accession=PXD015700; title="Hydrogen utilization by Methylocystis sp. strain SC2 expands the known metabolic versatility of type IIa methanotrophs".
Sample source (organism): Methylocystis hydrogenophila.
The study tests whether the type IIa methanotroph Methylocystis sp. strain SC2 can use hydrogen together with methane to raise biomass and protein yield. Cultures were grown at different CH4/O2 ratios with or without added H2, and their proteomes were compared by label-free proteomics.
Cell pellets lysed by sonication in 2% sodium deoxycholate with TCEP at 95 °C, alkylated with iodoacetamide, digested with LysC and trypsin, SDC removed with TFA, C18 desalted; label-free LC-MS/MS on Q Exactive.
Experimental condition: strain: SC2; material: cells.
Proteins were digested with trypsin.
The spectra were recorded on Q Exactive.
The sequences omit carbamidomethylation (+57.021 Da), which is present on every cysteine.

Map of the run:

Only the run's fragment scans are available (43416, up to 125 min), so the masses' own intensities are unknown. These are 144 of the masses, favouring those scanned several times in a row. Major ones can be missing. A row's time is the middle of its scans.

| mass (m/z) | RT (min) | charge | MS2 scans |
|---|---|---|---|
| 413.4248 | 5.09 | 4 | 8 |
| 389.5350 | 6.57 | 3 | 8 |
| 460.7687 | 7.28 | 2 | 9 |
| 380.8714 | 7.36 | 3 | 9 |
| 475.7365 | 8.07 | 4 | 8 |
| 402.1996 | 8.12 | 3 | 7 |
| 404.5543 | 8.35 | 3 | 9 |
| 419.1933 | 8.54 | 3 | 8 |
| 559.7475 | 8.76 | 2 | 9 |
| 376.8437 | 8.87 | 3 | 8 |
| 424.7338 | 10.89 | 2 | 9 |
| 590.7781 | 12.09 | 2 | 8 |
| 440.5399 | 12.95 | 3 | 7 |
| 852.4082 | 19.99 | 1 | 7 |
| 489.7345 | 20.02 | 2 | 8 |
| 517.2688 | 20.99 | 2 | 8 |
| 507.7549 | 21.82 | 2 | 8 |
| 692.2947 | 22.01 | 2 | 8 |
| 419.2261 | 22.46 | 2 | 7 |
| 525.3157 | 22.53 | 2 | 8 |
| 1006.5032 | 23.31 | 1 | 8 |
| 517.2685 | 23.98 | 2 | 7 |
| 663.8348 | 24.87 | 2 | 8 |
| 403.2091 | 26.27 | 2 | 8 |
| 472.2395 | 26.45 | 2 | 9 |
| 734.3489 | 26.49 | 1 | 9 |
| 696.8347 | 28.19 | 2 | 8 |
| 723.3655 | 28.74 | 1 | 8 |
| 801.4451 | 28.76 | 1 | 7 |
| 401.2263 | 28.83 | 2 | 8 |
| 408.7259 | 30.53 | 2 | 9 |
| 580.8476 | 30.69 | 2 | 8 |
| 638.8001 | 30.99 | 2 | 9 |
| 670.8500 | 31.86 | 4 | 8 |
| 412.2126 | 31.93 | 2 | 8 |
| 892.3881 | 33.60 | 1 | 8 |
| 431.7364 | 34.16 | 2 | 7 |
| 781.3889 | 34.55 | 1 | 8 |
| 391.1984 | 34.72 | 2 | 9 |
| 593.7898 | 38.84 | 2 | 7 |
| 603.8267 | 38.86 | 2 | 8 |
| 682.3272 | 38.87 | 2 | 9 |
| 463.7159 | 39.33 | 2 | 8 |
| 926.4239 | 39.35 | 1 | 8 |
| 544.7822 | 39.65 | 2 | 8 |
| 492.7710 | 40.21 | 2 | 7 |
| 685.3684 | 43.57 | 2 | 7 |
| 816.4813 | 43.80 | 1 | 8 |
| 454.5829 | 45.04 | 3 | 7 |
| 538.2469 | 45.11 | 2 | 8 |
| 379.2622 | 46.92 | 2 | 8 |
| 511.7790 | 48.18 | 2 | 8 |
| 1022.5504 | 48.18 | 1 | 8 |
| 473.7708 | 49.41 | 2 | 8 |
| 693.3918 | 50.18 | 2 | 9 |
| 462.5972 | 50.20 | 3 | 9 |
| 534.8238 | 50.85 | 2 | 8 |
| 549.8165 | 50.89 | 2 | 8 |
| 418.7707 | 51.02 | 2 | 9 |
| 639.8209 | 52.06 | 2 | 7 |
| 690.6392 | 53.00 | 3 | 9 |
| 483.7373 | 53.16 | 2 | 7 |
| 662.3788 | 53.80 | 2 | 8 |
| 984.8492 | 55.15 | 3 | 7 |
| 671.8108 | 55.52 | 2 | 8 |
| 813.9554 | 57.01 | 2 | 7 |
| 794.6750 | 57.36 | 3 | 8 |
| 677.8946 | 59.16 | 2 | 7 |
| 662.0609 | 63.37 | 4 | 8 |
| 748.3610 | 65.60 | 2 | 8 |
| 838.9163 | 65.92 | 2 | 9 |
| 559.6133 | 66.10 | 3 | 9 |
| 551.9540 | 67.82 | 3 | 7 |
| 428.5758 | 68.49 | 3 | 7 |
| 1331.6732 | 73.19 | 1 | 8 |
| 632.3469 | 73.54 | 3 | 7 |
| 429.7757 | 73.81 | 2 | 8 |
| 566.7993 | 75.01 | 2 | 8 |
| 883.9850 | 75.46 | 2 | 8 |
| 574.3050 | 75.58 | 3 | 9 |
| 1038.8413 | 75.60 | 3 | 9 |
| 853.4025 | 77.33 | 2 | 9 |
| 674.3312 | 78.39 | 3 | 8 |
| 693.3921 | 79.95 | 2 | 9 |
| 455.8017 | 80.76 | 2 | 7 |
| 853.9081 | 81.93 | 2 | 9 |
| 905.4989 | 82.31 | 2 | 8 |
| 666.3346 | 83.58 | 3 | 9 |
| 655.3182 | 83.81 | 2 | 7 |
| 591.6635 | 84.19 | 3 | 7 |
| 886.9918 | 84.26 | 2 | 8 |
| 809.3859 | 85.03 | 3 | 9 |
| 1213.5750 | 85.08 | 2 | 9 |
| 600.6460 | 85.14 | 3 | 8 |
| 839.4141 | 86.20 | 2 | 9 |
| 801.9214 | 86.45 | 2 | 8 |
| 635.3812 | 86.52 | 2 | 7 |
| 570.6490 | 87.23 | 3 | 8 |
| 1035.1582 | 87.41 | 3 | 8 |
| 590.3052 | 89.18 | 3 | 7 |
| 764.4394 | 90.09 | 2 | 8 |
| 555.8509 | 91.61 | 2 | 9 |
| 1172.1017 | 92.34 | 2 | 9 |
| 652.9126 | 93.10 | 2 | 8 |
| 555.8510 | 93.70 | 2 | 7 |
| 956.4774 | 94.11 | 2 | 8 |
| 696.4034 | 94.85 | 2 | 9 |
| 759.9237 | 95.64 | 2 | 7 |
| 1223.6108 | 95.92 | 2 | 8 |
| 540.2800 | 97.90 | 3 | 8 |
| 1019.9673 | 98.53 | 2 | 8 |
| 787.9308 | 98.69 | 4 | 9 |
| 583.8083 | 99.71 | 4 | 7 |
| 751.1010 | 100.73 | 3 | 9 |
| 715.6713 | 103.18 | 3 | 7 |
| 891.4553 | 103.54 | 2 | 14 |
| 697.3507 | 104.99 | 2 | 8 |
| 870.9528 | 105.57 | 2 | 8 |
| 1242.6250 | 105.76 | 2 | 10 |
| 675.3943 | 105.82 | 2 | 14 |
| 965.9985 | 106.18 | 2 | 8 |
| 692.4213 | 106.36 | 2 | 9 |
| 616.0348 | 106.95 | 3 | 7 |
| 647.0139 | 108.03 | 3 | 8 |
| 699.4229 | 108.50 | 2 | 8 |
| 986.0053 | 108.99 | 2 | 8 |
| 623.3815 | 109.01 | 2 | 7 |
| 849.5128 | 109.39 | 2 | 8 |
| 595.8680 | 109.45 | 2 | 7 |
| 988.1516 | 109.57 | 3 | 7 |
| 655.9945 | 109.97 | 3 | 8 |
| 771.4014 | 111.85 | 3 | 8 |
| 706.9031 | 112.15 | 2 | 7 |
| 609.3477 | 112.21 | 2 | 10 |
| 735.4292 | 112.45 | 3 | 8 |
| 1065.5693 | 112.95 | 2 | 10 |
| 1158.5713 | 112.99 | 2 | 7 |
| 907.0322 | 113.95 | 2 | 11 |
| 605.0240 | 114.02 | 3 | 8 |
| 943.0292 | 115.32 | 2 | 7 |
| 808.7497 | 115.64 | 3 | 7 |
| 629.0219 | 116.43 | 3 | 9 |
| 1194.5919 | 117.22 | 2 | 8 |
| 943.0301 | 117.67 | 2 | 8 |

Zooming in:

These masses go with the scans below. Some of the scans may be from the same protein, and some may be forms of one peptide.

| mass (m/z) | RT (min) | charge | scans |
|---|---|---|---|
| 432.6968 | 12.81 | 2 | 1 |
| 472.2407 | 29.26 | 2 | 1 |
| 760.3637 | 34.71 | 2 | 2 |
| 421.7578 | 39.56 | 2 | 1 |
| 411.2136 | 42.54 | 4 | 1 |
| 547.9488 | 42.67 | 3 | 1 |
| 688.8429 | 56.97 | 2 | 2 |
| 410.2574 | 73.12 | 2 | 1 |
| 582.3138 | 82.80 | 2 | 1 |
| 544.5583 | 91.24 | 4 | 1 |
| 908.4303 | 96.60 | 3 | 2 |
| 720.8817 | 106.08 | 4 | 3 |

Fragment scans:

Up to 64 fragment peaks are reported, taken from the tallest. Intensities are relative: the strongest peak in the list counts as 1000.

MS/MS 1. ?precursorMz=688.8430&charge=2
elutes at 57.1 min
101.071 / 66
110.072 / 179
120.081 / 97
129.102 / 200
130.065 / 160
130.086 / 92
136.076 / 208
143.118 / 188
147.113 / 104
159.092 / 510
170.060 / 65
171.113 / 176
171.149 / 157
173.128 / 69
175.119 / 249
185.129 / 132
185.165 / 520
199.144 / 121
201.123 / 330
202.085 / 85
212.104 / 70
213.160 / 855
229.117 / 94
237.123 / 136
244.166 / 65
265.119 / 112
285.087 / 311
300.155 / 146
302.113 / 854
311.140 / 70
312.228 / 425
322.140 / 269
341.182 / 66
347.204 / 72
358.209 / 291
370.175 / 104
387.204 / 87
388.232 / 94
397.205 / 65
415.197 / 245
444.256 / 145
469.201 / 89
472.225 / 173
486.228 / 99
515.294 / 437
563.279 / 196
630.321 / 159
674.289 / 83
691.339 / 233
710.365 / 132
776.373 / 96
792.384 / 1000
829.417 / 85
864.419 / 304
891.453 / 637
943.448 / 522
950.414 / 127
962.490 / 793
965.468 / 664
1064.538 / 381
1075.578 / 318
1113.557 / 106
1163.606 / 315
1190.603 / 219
Potential peptides:
  WDIAVTQSETAR 99%
Source protein: Dihydroxy-acid dehydratase (ilvD, A0ABX6EFF4, Methylocystis rosea)
Matched peaks: 792.384 -> y7, 302.113 -> b2, 962.490 -> y9, 891.453 -> y8, 159.092 -> immonium W, 1075.578 -> y10, 175.119 -> y1, 415.197 -> b3, 691.339 -> y6, 1190.603 -> y11, 563.279 -> y5, 300.155 -> DIA internal, 387.204 -> a3, 347.204 -> y3, 101.071 -> immonium Q
Likely also present: IVVVTAYDAPTAR, charge 2, m/z 688.38; its peaks: 213.160 -> b2, 312.228 -> b3, 444.256 -> y4, 515.294 -> y5, 630.321 -> y6, 864.419 -> y8, 965.468 -> y9, 1064.538 -> y10, 1163.606 -> y11

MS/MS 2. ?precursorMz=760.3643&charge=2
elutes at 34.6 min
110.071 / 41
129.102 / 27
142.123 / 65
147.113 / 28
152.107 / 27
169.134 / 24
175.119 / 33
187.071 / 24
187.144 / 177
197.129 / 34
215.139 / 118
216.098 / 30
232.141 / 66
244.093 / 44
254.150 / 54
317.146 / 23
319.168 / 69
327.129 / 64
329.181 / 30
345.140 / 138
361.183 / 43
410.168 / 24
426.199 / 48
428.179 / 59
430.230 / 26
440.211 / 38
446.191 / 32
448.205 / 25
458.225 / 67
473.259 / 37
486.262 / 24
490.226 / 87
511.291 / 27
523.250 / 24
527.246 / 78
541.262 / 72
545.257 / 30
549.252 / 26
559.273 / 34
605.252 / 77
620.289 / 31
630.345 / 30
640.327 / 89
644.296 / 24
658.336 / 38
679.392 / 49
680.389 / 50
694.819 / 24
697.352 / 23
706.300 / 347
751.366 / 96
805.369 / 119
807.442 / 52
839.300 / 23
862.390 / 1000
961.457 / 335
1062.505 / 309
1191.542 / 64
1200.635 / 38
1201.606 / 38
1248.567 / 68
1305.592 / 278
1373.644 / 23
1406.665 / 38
Potential peptides:
  LTSGEAVGVTDEEGR 95%
Source protein: Zinc metalloprotease (F7D13_15190, A0ABX6EMX6, Methylocystis rosea)
Matched peaks: 862.390 -> y8, 706.300 -> y6, 961.457 -> y9, 1305.592 -> y13, 187.144 -> a2, 345.140 -> SGEA internal, 805.369 -> y7, 215.139 -> b2, 751.366 -> precursor-H2O++, 640.327 -> b7-H2O, 490.226 -> y4, 605.252 -> y5, 541.262 -> b6-H2O, 232.141 -> y2, 361.183 -> y3, 658.336 -> b7, 197.129 -> b2-H2O, 559.273 -> b6, 175.119 -> y1, 630.345 -> a7, 644.296 -> y13-H2O++, 187.071 -> GE internal, 694.819 -> y14-H2O++, 697.352 -> b8-H2O

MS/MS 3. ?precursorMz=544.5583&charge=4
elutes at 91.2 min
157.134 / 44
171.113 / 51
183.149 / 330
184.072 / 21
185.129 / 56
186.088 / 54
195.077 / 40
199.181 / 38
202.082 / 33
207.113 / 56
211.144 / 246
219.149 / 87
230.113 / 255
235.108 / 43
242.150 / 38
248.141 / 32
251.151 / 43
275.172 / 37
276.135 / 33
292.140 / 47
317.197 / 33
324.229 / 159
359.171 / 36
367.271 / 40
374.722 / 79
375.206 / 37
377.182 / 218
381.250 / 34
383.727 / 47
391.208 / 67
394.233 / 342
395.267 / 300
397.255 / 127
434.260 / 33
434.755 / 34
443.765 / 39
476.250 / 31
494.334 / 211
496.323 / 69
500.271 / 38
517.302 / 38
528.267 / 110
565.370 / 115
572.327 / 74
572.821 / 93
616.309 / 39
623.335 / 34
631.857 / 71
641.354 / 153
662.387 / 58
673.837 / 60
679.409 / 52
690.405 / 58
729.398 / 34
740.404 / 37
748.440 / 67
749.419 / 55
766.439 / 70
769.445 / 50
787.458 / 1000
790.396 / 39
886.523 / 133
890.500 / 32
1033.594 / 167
Potential peptides:
  PIIAVANSFTQFVPGHVHLK 99%
Source protein: Dihydroxy-acid dehydratase (ilvD, A0ABX6EFF4, Methylocystis rosea)
Matched peaks: 787.458 -> y7, 394.233 -> y7++, 183.149 -> a2, 395.267 -> b4, 230.113 -> TQ internal, 211.144 -> b2, 377.182 -> FTQ internal, 494.334 -> b5, 1033.594 -> y9, 324.229 -> b3, 641.354 -> PGHVHL internal, 886.523 -> y8, 397.255 -> y3, 565.370 -> b6, 528.267 -> PGHVH internal, 572.821 -> y10-NH3++, 631.857 -> y11++, 766.439 -> b8, 496.323 -> y4, 748.440 -> b8-H2O, 391.208 -> VPGH internal, 690.405 -> y6, 662.387 -> b7-NH3, 185.129 -> IA internal, 207.113 -> SF-CO internal, 749.419 -> b8-NH3, 186.088 -> AN internal, 679.409 -> b7, 171.113 -> AV internal, 292.140 -> PGH internal, 157.134 -> IA-CO internal, 251.151 -> HL internal, 235.108 -> SF internal, 367.271 -> a4, 443.765 -> y8++, 517.302 -> y9++, 242.150 -> AVA internal, 375.206 -> QFV internal, 359.171 -> FTQ-H2O internal, 623.335 -> y11-NH3++, 202.082 -> NS internal, 317.197 -> y5++, 276.135 -> QF internal, 248.141 -> QF-CO internal, 476.250 -> TQFV internal, 184.072 -> NS-H2O internal

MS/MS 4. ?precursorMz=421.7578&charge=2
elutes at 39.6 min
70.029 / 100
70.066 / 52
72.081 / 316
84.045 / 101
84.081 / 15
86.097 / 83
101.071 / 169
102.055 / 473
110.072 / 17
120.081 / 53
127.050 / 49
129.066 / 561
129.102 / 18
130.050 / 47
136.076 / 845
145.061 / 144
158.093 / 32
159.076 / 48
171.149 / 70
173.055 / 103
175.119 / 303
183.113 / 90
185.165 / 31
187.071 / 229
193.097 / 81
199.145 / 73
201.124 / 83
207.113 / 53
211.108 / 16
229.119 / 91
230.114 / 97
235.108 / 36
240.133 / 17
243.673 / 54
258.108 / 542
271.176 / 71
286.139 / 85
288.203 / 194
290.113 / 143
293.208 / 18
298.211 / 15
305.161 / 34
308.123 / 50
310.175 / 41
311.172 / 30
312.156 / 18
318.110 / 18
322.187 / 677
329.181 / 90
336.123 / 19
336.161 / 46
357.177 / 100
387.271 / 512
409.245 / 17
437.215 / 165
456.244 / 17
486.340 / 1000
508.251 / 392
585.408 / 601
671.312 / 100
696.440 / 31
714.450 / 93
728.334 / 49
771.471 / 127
Potential peptides:
  AGEVVVIR 99%
Source protein: Dihydroxy-acid dehydratase (ilvD, A0ABX6EFF4, Methylocystis rosea)
Matched peaks: 486.340 -> y4, 585.408 -> y5, 129.066 -> b2, 258.108 -> b3, 387.271 -> y3, 102.055 -> immonium E, 72.081 -> immonium V, 175.119 -> y1, 187.071 -> GE internal, 288.203 -> y2, 101.071 -> a2, 771.471 -> y7, 84.045 -> immonium E-H2O, 357.177 -> b4, 230.114 -> a3, 714.450 -> y6, 229.119 -> EV internal, 329.181 -> a4, 286.139 -> GEV internal, 201.124 -> EV-CO internal, 86.097 -> immonium L/I, 199.145 -> VV internal, 271.176 -> y2-NH3, 171.149 -> VV-CO internal, 243.673 -> y4++, 159.076 -> GE-CO internal, 158.093 -> y1-NH3, 696.440 -> y6-H2O, 293.208 -> y5++, 456.244 -> b5, 211.108 -> EV-H2O internal, 298.211 -> VVV internal

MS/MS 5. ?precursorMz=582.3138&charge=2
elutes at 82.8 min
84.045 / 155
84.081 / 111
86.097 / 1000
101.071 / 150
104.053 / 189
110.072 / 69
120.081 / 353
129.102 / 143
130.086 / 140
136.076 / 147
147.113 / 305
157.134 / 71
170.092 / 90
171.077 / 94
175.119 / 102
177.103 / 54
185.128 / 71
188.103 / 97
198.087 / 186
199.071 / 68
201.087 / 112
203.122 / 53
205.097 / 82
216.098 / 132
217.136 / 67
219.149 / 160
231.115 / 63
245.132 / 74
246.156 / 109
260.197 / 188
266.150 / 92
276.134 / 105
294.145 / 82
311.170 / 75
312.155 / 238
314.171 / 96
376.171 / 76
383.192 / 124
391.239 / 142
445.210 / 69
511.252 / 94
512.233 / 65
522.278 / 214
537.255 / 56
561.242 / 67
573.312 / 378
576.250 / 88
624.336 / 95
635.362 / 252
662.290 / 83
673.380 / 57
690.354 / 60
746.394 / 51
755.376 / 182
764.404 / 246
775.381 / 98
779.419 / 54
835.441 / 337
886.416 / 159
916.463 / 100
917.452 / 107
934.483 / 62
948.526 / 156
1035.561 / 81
Potential peptides:
  QSLAEIMMIK 99%
Source protein: Zinc metalloprotease (F7D13_15190, A0ABX6EMX6, Methylocystis rosea)
Matched peaks: 86.097 -> immonium L/I, 573.312 -> precursor-H2O++, 835.441 -> y7, 147.113 -> y1, 635.362 -> y5, 764.404 -> y6, 312.155 -> b3-NH3, 522.278 -> y4, 104.053 -> immonium M, 260.197 -> y2, 198.087 -> b2-H2O, 755.376 -> b7-H2O, 886.416 -> b8-H2O, 948.526 -> y8, 84.045 -> immonium E-H2O, 101.071 -> a1, 129.102 -> y1-H2O, 391.239 -> y3, 130.086 -> y1-NH3, 216.098 -> b2, 383.192 -> b4-NH3, 201.087 -> AE internal, 84.081 -> immonium K-NH3, 188.103 -> a2, 314.171 -> LAE internal, 624.336 -> b6-H2O, 511.252 -> b5-H2O, 1035.561 -> y9, 376.171 -> IMM internal, 311.170 -> b3-H2O, 245.132 -> IM internal, 185.128 -> LA internal, 157.134 -> LA-CO internal, 445.210 -> AEIM internal, 199.071 -> b2-NH3, 217.136 -> IM-CO internal, 512.233 -> b5-NH3, 746.394 -> y6-H2O

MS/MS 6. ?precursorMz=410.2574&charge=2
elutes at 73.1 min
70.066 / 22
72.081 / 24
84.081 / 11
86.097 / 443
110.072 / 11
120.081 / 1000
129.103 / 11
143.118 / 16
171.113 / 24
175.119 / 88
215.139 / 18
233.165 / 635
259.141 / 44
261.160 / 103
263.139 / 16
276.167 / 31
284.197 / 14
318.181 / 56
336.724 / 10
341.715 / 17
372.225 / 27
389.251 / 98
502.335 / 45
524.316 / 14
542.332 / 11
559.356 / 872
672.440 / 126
Potential peptides:
  FLGLLTR 99%
Source protein: Zinc metalloprotease (F7D13_15190, A0ABX6EMX6, Methylocystis rosea)
Matched peaks: 120.081 -> immonium F, 559.356 -> y5, 233.165 -> a2, 86.097 -> immonium L/I, 672.440 -> y6, 261.160 -> b2, 389.251 -> y3, 175.119 -> y1, 318.181 -> b3, 502.335 -> y4, 259.141 -> y2-NH3, 276.167 -> y2, 372.225 -> y3-NH3, 171.113 -> LG internal, 215.139 -> LT internal, 143.118 -> LG-CO internal, 284.197 -> LGL internal, 542.332 -> y5-NH3, 336.724 -> y6++

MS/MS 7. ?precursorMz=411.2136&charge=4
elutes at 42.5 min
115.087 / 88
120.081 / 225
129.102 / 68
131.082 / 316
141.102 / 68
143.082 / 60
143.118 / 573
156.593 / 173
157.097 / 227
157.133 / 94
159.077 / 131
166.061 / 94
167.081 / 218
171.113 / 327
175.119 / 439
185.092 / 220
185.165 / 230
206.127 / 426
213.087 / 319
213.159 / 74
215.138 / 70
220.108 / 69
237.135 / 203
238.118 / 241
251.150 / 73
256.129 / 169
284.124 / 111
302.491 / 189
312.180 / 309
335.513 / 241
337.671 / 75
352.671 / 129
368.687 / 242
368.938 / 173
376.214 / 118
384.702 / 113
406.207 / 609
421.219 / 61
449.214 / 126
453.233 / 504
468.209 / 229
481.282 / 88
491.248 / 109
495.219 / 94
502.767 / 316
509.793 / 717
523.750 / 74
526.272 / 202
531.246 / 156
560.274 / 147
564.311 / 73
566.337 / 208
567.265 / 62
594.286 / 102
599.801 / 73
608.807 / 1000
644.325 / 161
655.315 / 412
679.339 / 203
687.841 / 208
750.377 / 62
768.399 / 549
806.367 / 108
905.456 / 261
Potential peptides:
  VAPSAPDVHLEDVHR 99%
Source protein: Dihydroxy-acid dehydratase (ilvD, A0ABX6EFF4, Methylocystis rosea)
Matched peaks: 608.807 -> y10++, 406.207 -> y10+++, 143.118 -> a2, 768.399 -> y6, 453.233 -> y7++, 175.119 -> y1, 206.127 -> y3++, 655.315 -> y5, 171.113 -> b2, 213.087 -> PD internal, 502.767 -> y8++, 131.082 -> SA-CO internal, 312.180 -> y2, 905.456 -> y7, 368.687 -> y13++++, 335.513 -> y8+++, 238.118 -> APS-H2O internal, 468.209 -> PSAPD internal, 157.097 -> PS-CO internal, 185.092 -> PS internal, 167.081 -> PS-H2O internal, 687.841 -> y12++, 237.135 -> VH internal, 526.272 -> y4, 302.491 -> y7+++, 156.593 -> y2++, 368.938 -> y13++++ isotope, 256.129 -> APS internal, 644.325 -> y11++, 159.077 -> SA internal, 449.214 -> PDVH internal, 384.702 -> y6++, 284.124 -> APD internal, 491.248 -> y13+++, 495.219 -> HLED internal, 599.801 -> y10-H2O++, 251.150 -> HL internal

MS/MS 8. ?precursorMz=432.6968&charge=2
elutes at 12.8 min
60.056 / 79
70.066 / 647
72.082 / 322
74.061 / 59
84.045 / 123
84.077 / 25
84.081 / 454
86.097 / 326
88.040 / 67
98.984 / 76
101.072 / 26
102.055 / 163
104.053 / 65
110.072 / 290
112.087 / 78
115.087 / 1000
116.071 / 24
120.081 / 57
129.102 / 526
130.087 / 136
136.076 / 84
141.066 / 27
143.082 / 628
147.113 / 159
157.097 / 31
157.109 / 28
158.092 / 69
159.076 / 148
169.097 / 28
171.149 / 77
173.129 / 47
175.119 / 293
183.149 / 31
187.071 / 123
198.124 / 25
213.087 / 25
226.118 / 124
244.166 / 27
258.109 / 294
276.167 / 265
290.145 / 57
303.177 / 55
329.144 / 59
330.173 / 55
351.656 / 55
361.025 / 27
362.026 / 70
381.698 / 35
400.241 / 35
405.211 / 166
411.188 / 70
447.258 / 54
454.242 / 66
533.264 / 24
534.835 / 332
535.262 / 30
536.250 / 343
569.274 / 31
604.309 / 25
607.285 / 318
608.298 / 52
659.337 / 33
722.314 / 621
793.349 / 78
Potential peptides:
  AADAMETR 99%
Source protein: Zinc metalloprotease (F7D13_15190, A0ABX6EMX6, Methylocystis rosea)
Matched peaks: 115.087 -> a2, 143.082 -> b2, 722.314 -> y6, 536.250 -> y4, 607.285 -> y5, 258.109 -> b3, 175.119 -> y1, 276.167 -> y2, 405.211 -> y3, 102.055 -> immonium E, 159.076 -> AD-CO internal, 84.045 -> immonium E-H2O, 187.071 -> AD internal, 793.349 -> y7, 112.087 -> immonium R-NH3, 158.092 -> y1-NH3, 88.040 -> immonium D, 104.053 -> immonium M, 329.144 -> b4, 74.061 -> immonium T, 157.109 -> y1-H2O

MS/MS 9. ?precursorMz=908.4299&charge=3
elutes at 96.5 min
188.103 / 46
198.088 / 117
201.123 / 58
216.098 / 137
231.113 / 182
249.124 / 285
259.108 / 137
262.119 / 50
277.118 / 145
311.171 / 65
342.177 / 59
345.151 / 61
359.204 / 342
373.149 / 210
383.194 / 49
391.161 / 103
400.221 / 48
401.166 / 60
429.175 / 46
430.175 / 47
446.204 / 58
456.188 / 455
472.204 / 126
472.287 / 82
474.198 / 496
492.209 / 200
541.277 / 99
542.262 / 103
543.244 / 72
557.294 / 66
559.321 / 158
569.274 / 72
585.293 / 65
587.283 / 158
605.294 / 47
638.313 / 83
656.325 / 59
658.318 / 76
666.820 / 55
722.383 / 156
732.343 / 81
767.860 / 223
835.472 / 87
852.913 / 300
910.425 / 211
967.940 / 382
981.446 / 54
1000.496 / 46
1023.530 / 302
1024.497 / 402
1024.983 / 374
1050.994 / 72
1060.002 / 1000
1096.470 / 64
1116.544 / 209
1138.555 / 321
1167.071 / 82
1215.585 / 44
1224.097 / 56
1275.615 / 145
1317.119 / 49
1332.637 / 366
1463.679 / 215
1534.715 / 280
Potential peptides:
  EFNTIAIDDGIAMGHDGMLYSLPSR 99%
Source protein: Dihydroxy-acid dehydratase (ilvD, A0ABX6EFF4, Methylocystis rosea)
Matched peaks: 1060.002 -> y20++, 474.198 -> b4-H2O, 967.940 -> y18++, 1332.637 -> y12, 359.204 -> y3, 1138.555 -> y10, 1023.530 -> y9, 852.913 -> y16++, 249.124 -> a2, 1534.715 -> y14, 767.860 -> y14++, 1463.679 -> y13, 910.425 -> y17++, 373.149 -> b3-H2O, 1116.544 -> y21++, 492.209 -> b4, 559.321 -> y5, 587.283 -> b5-H2O, 722.383 -> y6, 1275.615 -> y11, 277.118 -> b2, 216.098 -> NT internal, 259.108 -> b2-H2O, 198.088 -> NT-H2O internal, 391.161 -> b3, 835.472 -> y7, 638.313 -> y11++, 472.287 -> y4, 1167.071 -> y22++, 732.343 -> y13++, 658.318 -> b6-H2O, 1050.994 -> y20-H2O++, 401.166 -> IDDG internal, 342.177 -> y3-NH3, 201.123 -> SL internal, 1224.097 -> y23++, 666.820 -> y12++, 262.119 -> FN internal, 400.221 -> NTIA internal, 605.294 -> b5, 188.103 -> NT-CO internal, 1215.585 -> y23-NH3++

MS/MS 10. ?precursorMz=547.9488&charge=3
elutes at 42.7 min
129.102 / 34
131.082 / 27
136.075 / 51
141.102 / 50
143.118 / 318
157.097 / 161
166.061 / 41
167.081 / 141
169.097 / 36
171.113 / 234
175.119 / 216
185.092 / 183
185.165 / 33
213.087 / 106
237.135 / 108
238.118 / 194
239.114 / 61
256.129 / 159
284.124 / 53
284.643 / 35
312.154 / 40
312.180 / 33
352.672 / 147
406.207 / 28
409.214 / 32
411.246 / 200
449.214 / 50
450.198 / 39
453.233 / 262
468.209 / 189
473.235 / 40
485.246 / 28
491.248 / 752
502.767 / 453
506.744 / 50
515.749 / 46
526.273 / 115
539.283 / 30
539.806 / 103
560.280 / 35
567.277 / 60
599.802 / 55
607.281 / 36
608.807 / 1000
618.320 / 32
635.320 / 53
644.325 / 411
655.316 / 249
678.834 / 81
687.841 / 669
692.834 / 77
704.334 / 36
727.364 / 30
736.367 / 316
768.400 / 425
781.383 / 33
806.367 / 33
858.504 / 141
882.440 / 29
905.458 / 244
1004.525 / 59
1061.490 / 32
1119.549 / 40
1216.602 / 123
The same neutral mass as scan 7, at another charge and at about the same time. Shared peaks include that scan's y6, y7, y7++, y8++, y10++, y11++, y12++ and y13+++.
Potential peptides:
  VAPSAPDVHLEDVHR 99%
Source protein: Dihydroxy-acid dehydratase (ilvD, A0ABX6EFF4, Methylocystis rosea)
Matched peaks: 608.807 -> y10++, 491.248 -> y13+++, 687.841 -> y12++, 502.767 -> y8++, 768.400 -> y6, 644.325 -> y11++, 143.118 -> a2, 736.367 -> y13++, 453.233 -> y7++, 655.316 -> y5, 905.458 -> y7, 171.113 -> b2, 175.119 -> y1, 411.246 -> y3, 238.118 -> APS-H2O internal, 468.209 -> PSAPD internal, 185.092 -> PS internal, 157.097 -> PS-CO internal, 256.129 -> APS internal, 167.081 -> PS-H2O internal, 1216.602 -> y10, 526.273 -> y4, 237.135 -> VH internal, 213.087 -> PD internal, 678.834 -> y12-H2O++, 567.277 -> PSAPDV internal, 1004.525 -> y8, 599.802 -> y10-H2O++, 284.124 -> APD internal, 635.320 -> y11-H2O++, 141.102 -> AP-CO internal, 449.214 -> PDVH internal, 1119.549 -> y9, 312.154 -> PDV internal, 169.097 -> AP internal, 560.280 -> y9++, 312.180 -> y2, 727.364 -> y13-H2O++

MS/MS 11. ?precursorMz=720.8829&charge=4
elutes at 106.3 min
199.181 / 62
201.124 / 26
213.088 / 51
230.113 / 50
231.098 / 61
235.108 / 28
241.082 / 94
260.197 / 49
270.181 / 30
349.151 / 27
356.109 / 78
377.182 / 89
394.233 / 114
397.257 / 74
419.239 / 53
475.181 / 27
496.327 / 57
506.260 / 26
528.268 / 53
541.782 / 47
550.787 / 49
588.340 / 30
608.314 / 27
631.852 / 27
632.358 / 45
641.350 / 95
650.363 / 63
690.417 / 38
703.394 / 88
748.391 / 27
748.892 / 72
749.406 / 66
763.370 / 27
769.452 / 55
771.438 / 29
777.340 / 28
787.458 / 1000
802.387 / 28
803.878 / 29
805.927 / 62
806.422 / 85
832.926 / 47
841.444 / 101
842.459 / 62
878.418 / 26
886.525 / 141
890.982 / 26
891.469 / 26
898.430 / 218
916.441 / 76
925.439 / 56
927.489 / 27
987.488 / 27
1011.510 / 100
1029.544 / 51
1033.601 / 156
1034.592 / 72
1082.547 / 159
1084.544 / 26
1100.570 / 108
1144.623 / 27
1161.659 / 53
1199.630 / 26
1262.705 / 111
Against scan 3, this peptide measures about 705.30 Da heavier. Shared peaks include that scan's y3, y4, y6, y7, y7++, y8, y9 and y11++. Moved by the same mass: scan 3's b2 to 916.441 (b8 here), b3 to 1029.544 (b9 here), b4 to 1100.570 (b10 here), b5 to 1199.630 (b11 here).
Potential peptides:
  EEDFGKPIIAVANSFTQFVPGHVHLK 99%
Source protein: Dihydroxy-acid dehydratase (ilvD, A0ABX6EFF4, Methylocystis rosea)
Matched peaks: 787.458 -> y7, 898.430 -> b8-H2O, 1082.547 -> b10-H2O, 1033.601 -> y9, 886.525 -> y8, 394.233 -> y7++, 1262.705 -> y11, 1100.570 -> b10, 841.444 -> y15++, 1011.510 -> b9-H2O, 641.350 -> PGHVHL internal, 241.082 -> b2-H2O, 377.182 -> FTQ internal, 806.422 -> y14++ isotope, 356.109 -> b3-H2O, 916.441 -> b8, 397.257 -> y3, 805.927 -> y14++, 231.098 -> a2, 496.327 -> y4, 528.268 -> PGHVH internal, 1161.659 -> y10, 1029.544 -> b9, 230.113 -> TQ internal, 550.787 -> b10++, 260.197 -> y2, 832.926 -> y15-NH3++, 541.782 -> b10-H2O++, 690.417 -> y6, 235.108 -> SF internal, 1144.623 -> y10-NH3, 349.151 -> NSF internal, 631.852 -> y11++, 1199.630 -> b11, 506.260 -> b9-H2O++, 890.982 -> y16++

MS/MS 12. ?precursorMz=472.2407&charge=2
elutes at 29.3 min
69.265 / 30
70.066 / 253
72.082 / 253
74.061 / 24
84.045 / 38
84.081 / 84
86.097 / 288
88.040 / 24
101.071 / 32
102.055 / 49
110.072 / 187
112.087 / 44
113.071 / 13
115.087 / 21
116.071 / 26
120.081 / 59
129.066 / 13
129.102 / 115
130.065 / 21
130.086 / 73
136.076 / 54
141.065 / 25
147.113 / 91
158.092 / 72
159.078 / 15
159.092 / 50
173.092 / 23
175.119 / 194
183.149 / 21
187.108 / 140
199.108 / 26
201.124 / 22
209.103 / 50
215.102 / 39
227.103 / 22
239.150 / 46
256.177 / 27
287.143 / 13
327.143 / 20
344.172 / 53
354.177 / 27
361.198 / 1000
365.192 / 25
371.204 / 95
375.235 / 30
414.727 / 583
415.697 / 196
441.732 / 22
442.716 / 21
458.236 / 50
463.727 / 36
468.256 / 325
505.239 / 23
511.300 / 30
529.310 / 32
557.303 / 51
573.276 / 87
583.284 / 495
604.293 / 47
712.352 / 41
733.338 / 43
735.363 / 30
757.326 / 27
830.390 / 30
Potential peptides:
  DVRPDWR 99%
Source protein: Zinc metalloprotease (F7D13_15190, A0ABX6EMX6, Methylocystis rosea)
Matched peaks: 361.198 -> y2, 414.727 -> y6++, 583.284 -> b5, 468.256 -> b4, 72.082 -> immonium V, 70.066 -> immonium P, 175.119 -> y1, 187.108 -> a2, 371.204 -> b3, 573.276 -> y4, 158.092 -> y1-NH3, 344.172 -> y2-NH3, 159.092 -> immonium W, 112.087 -> immonium R-NH3, 712.352 -> y5-NH3, 215.102 -> b2, 463.727 -> precursor-NH3++, 354.177 -> b3-NH3, 256.177 -> VR internal, 365.192 -> y5++, 88.040 -> a1, 287.143 -> y4++

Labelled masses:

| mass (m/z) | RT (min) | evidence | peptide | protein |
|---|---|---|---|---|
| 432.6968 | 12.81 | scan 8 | AADAMETR | Zinc metalloprotease (A0ABX6EMX6) |
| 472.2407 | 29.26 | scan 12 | DVRPDWR | Zinc metalloprotease (A0ABX6EMX6) |
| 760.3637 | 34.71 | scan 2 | LTSGEAVGVTDEEGR | Zinc metalloprotease (A0ABX6EMX6) |
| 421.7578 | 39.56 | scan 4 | AGEVVVIR | ilvD |
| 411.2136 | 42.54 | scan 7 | VAPSAPDVHLEDVHR | ilvD |
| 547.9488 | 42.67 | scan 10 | VAPSAPDVHLEDVHR | ilvD |
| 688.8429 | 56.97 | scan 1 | WDIAVTQSETAR | ilvD |
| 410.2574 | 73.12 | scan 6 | FLGLLTR | Zinc metalloprotease (A0ABX6EMX6) |
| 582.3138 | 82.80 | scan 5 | QSLAEIMMIK | Zinc metalloprotease (A0ABX6EMX6) |
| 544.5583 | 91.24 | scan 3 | PIIAVANSFTQFVPGHVHLK | ilvD |
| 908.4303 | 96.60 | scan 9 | EFNTIAIDDGIAMGHDGMLYSLPSR | ilvD |
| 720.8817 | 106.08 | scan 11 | EEDFGKPIIAVANSFTQFVPGHVHLK | ilvD |

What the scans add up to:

- Scans 1, 3, 4, 7, 9, 10 and 11: 6 peptides of Dihydroxy-acid dehydratase (ilvD, A0ABX6EFF4, Methylocystis rosea). These scans cover residues 29-54, 73-97, 314-328, 364-375 and 472-479 of its 610 residues.
- Scans 2, 5, 6, 8 and 12: 5 peptides of Zinc metalloprotease (F7D13_15190, A0ABX6EMX6, Methylocystis rosea). These scans cover residues 233-240 and 320-358 of its 370 residues.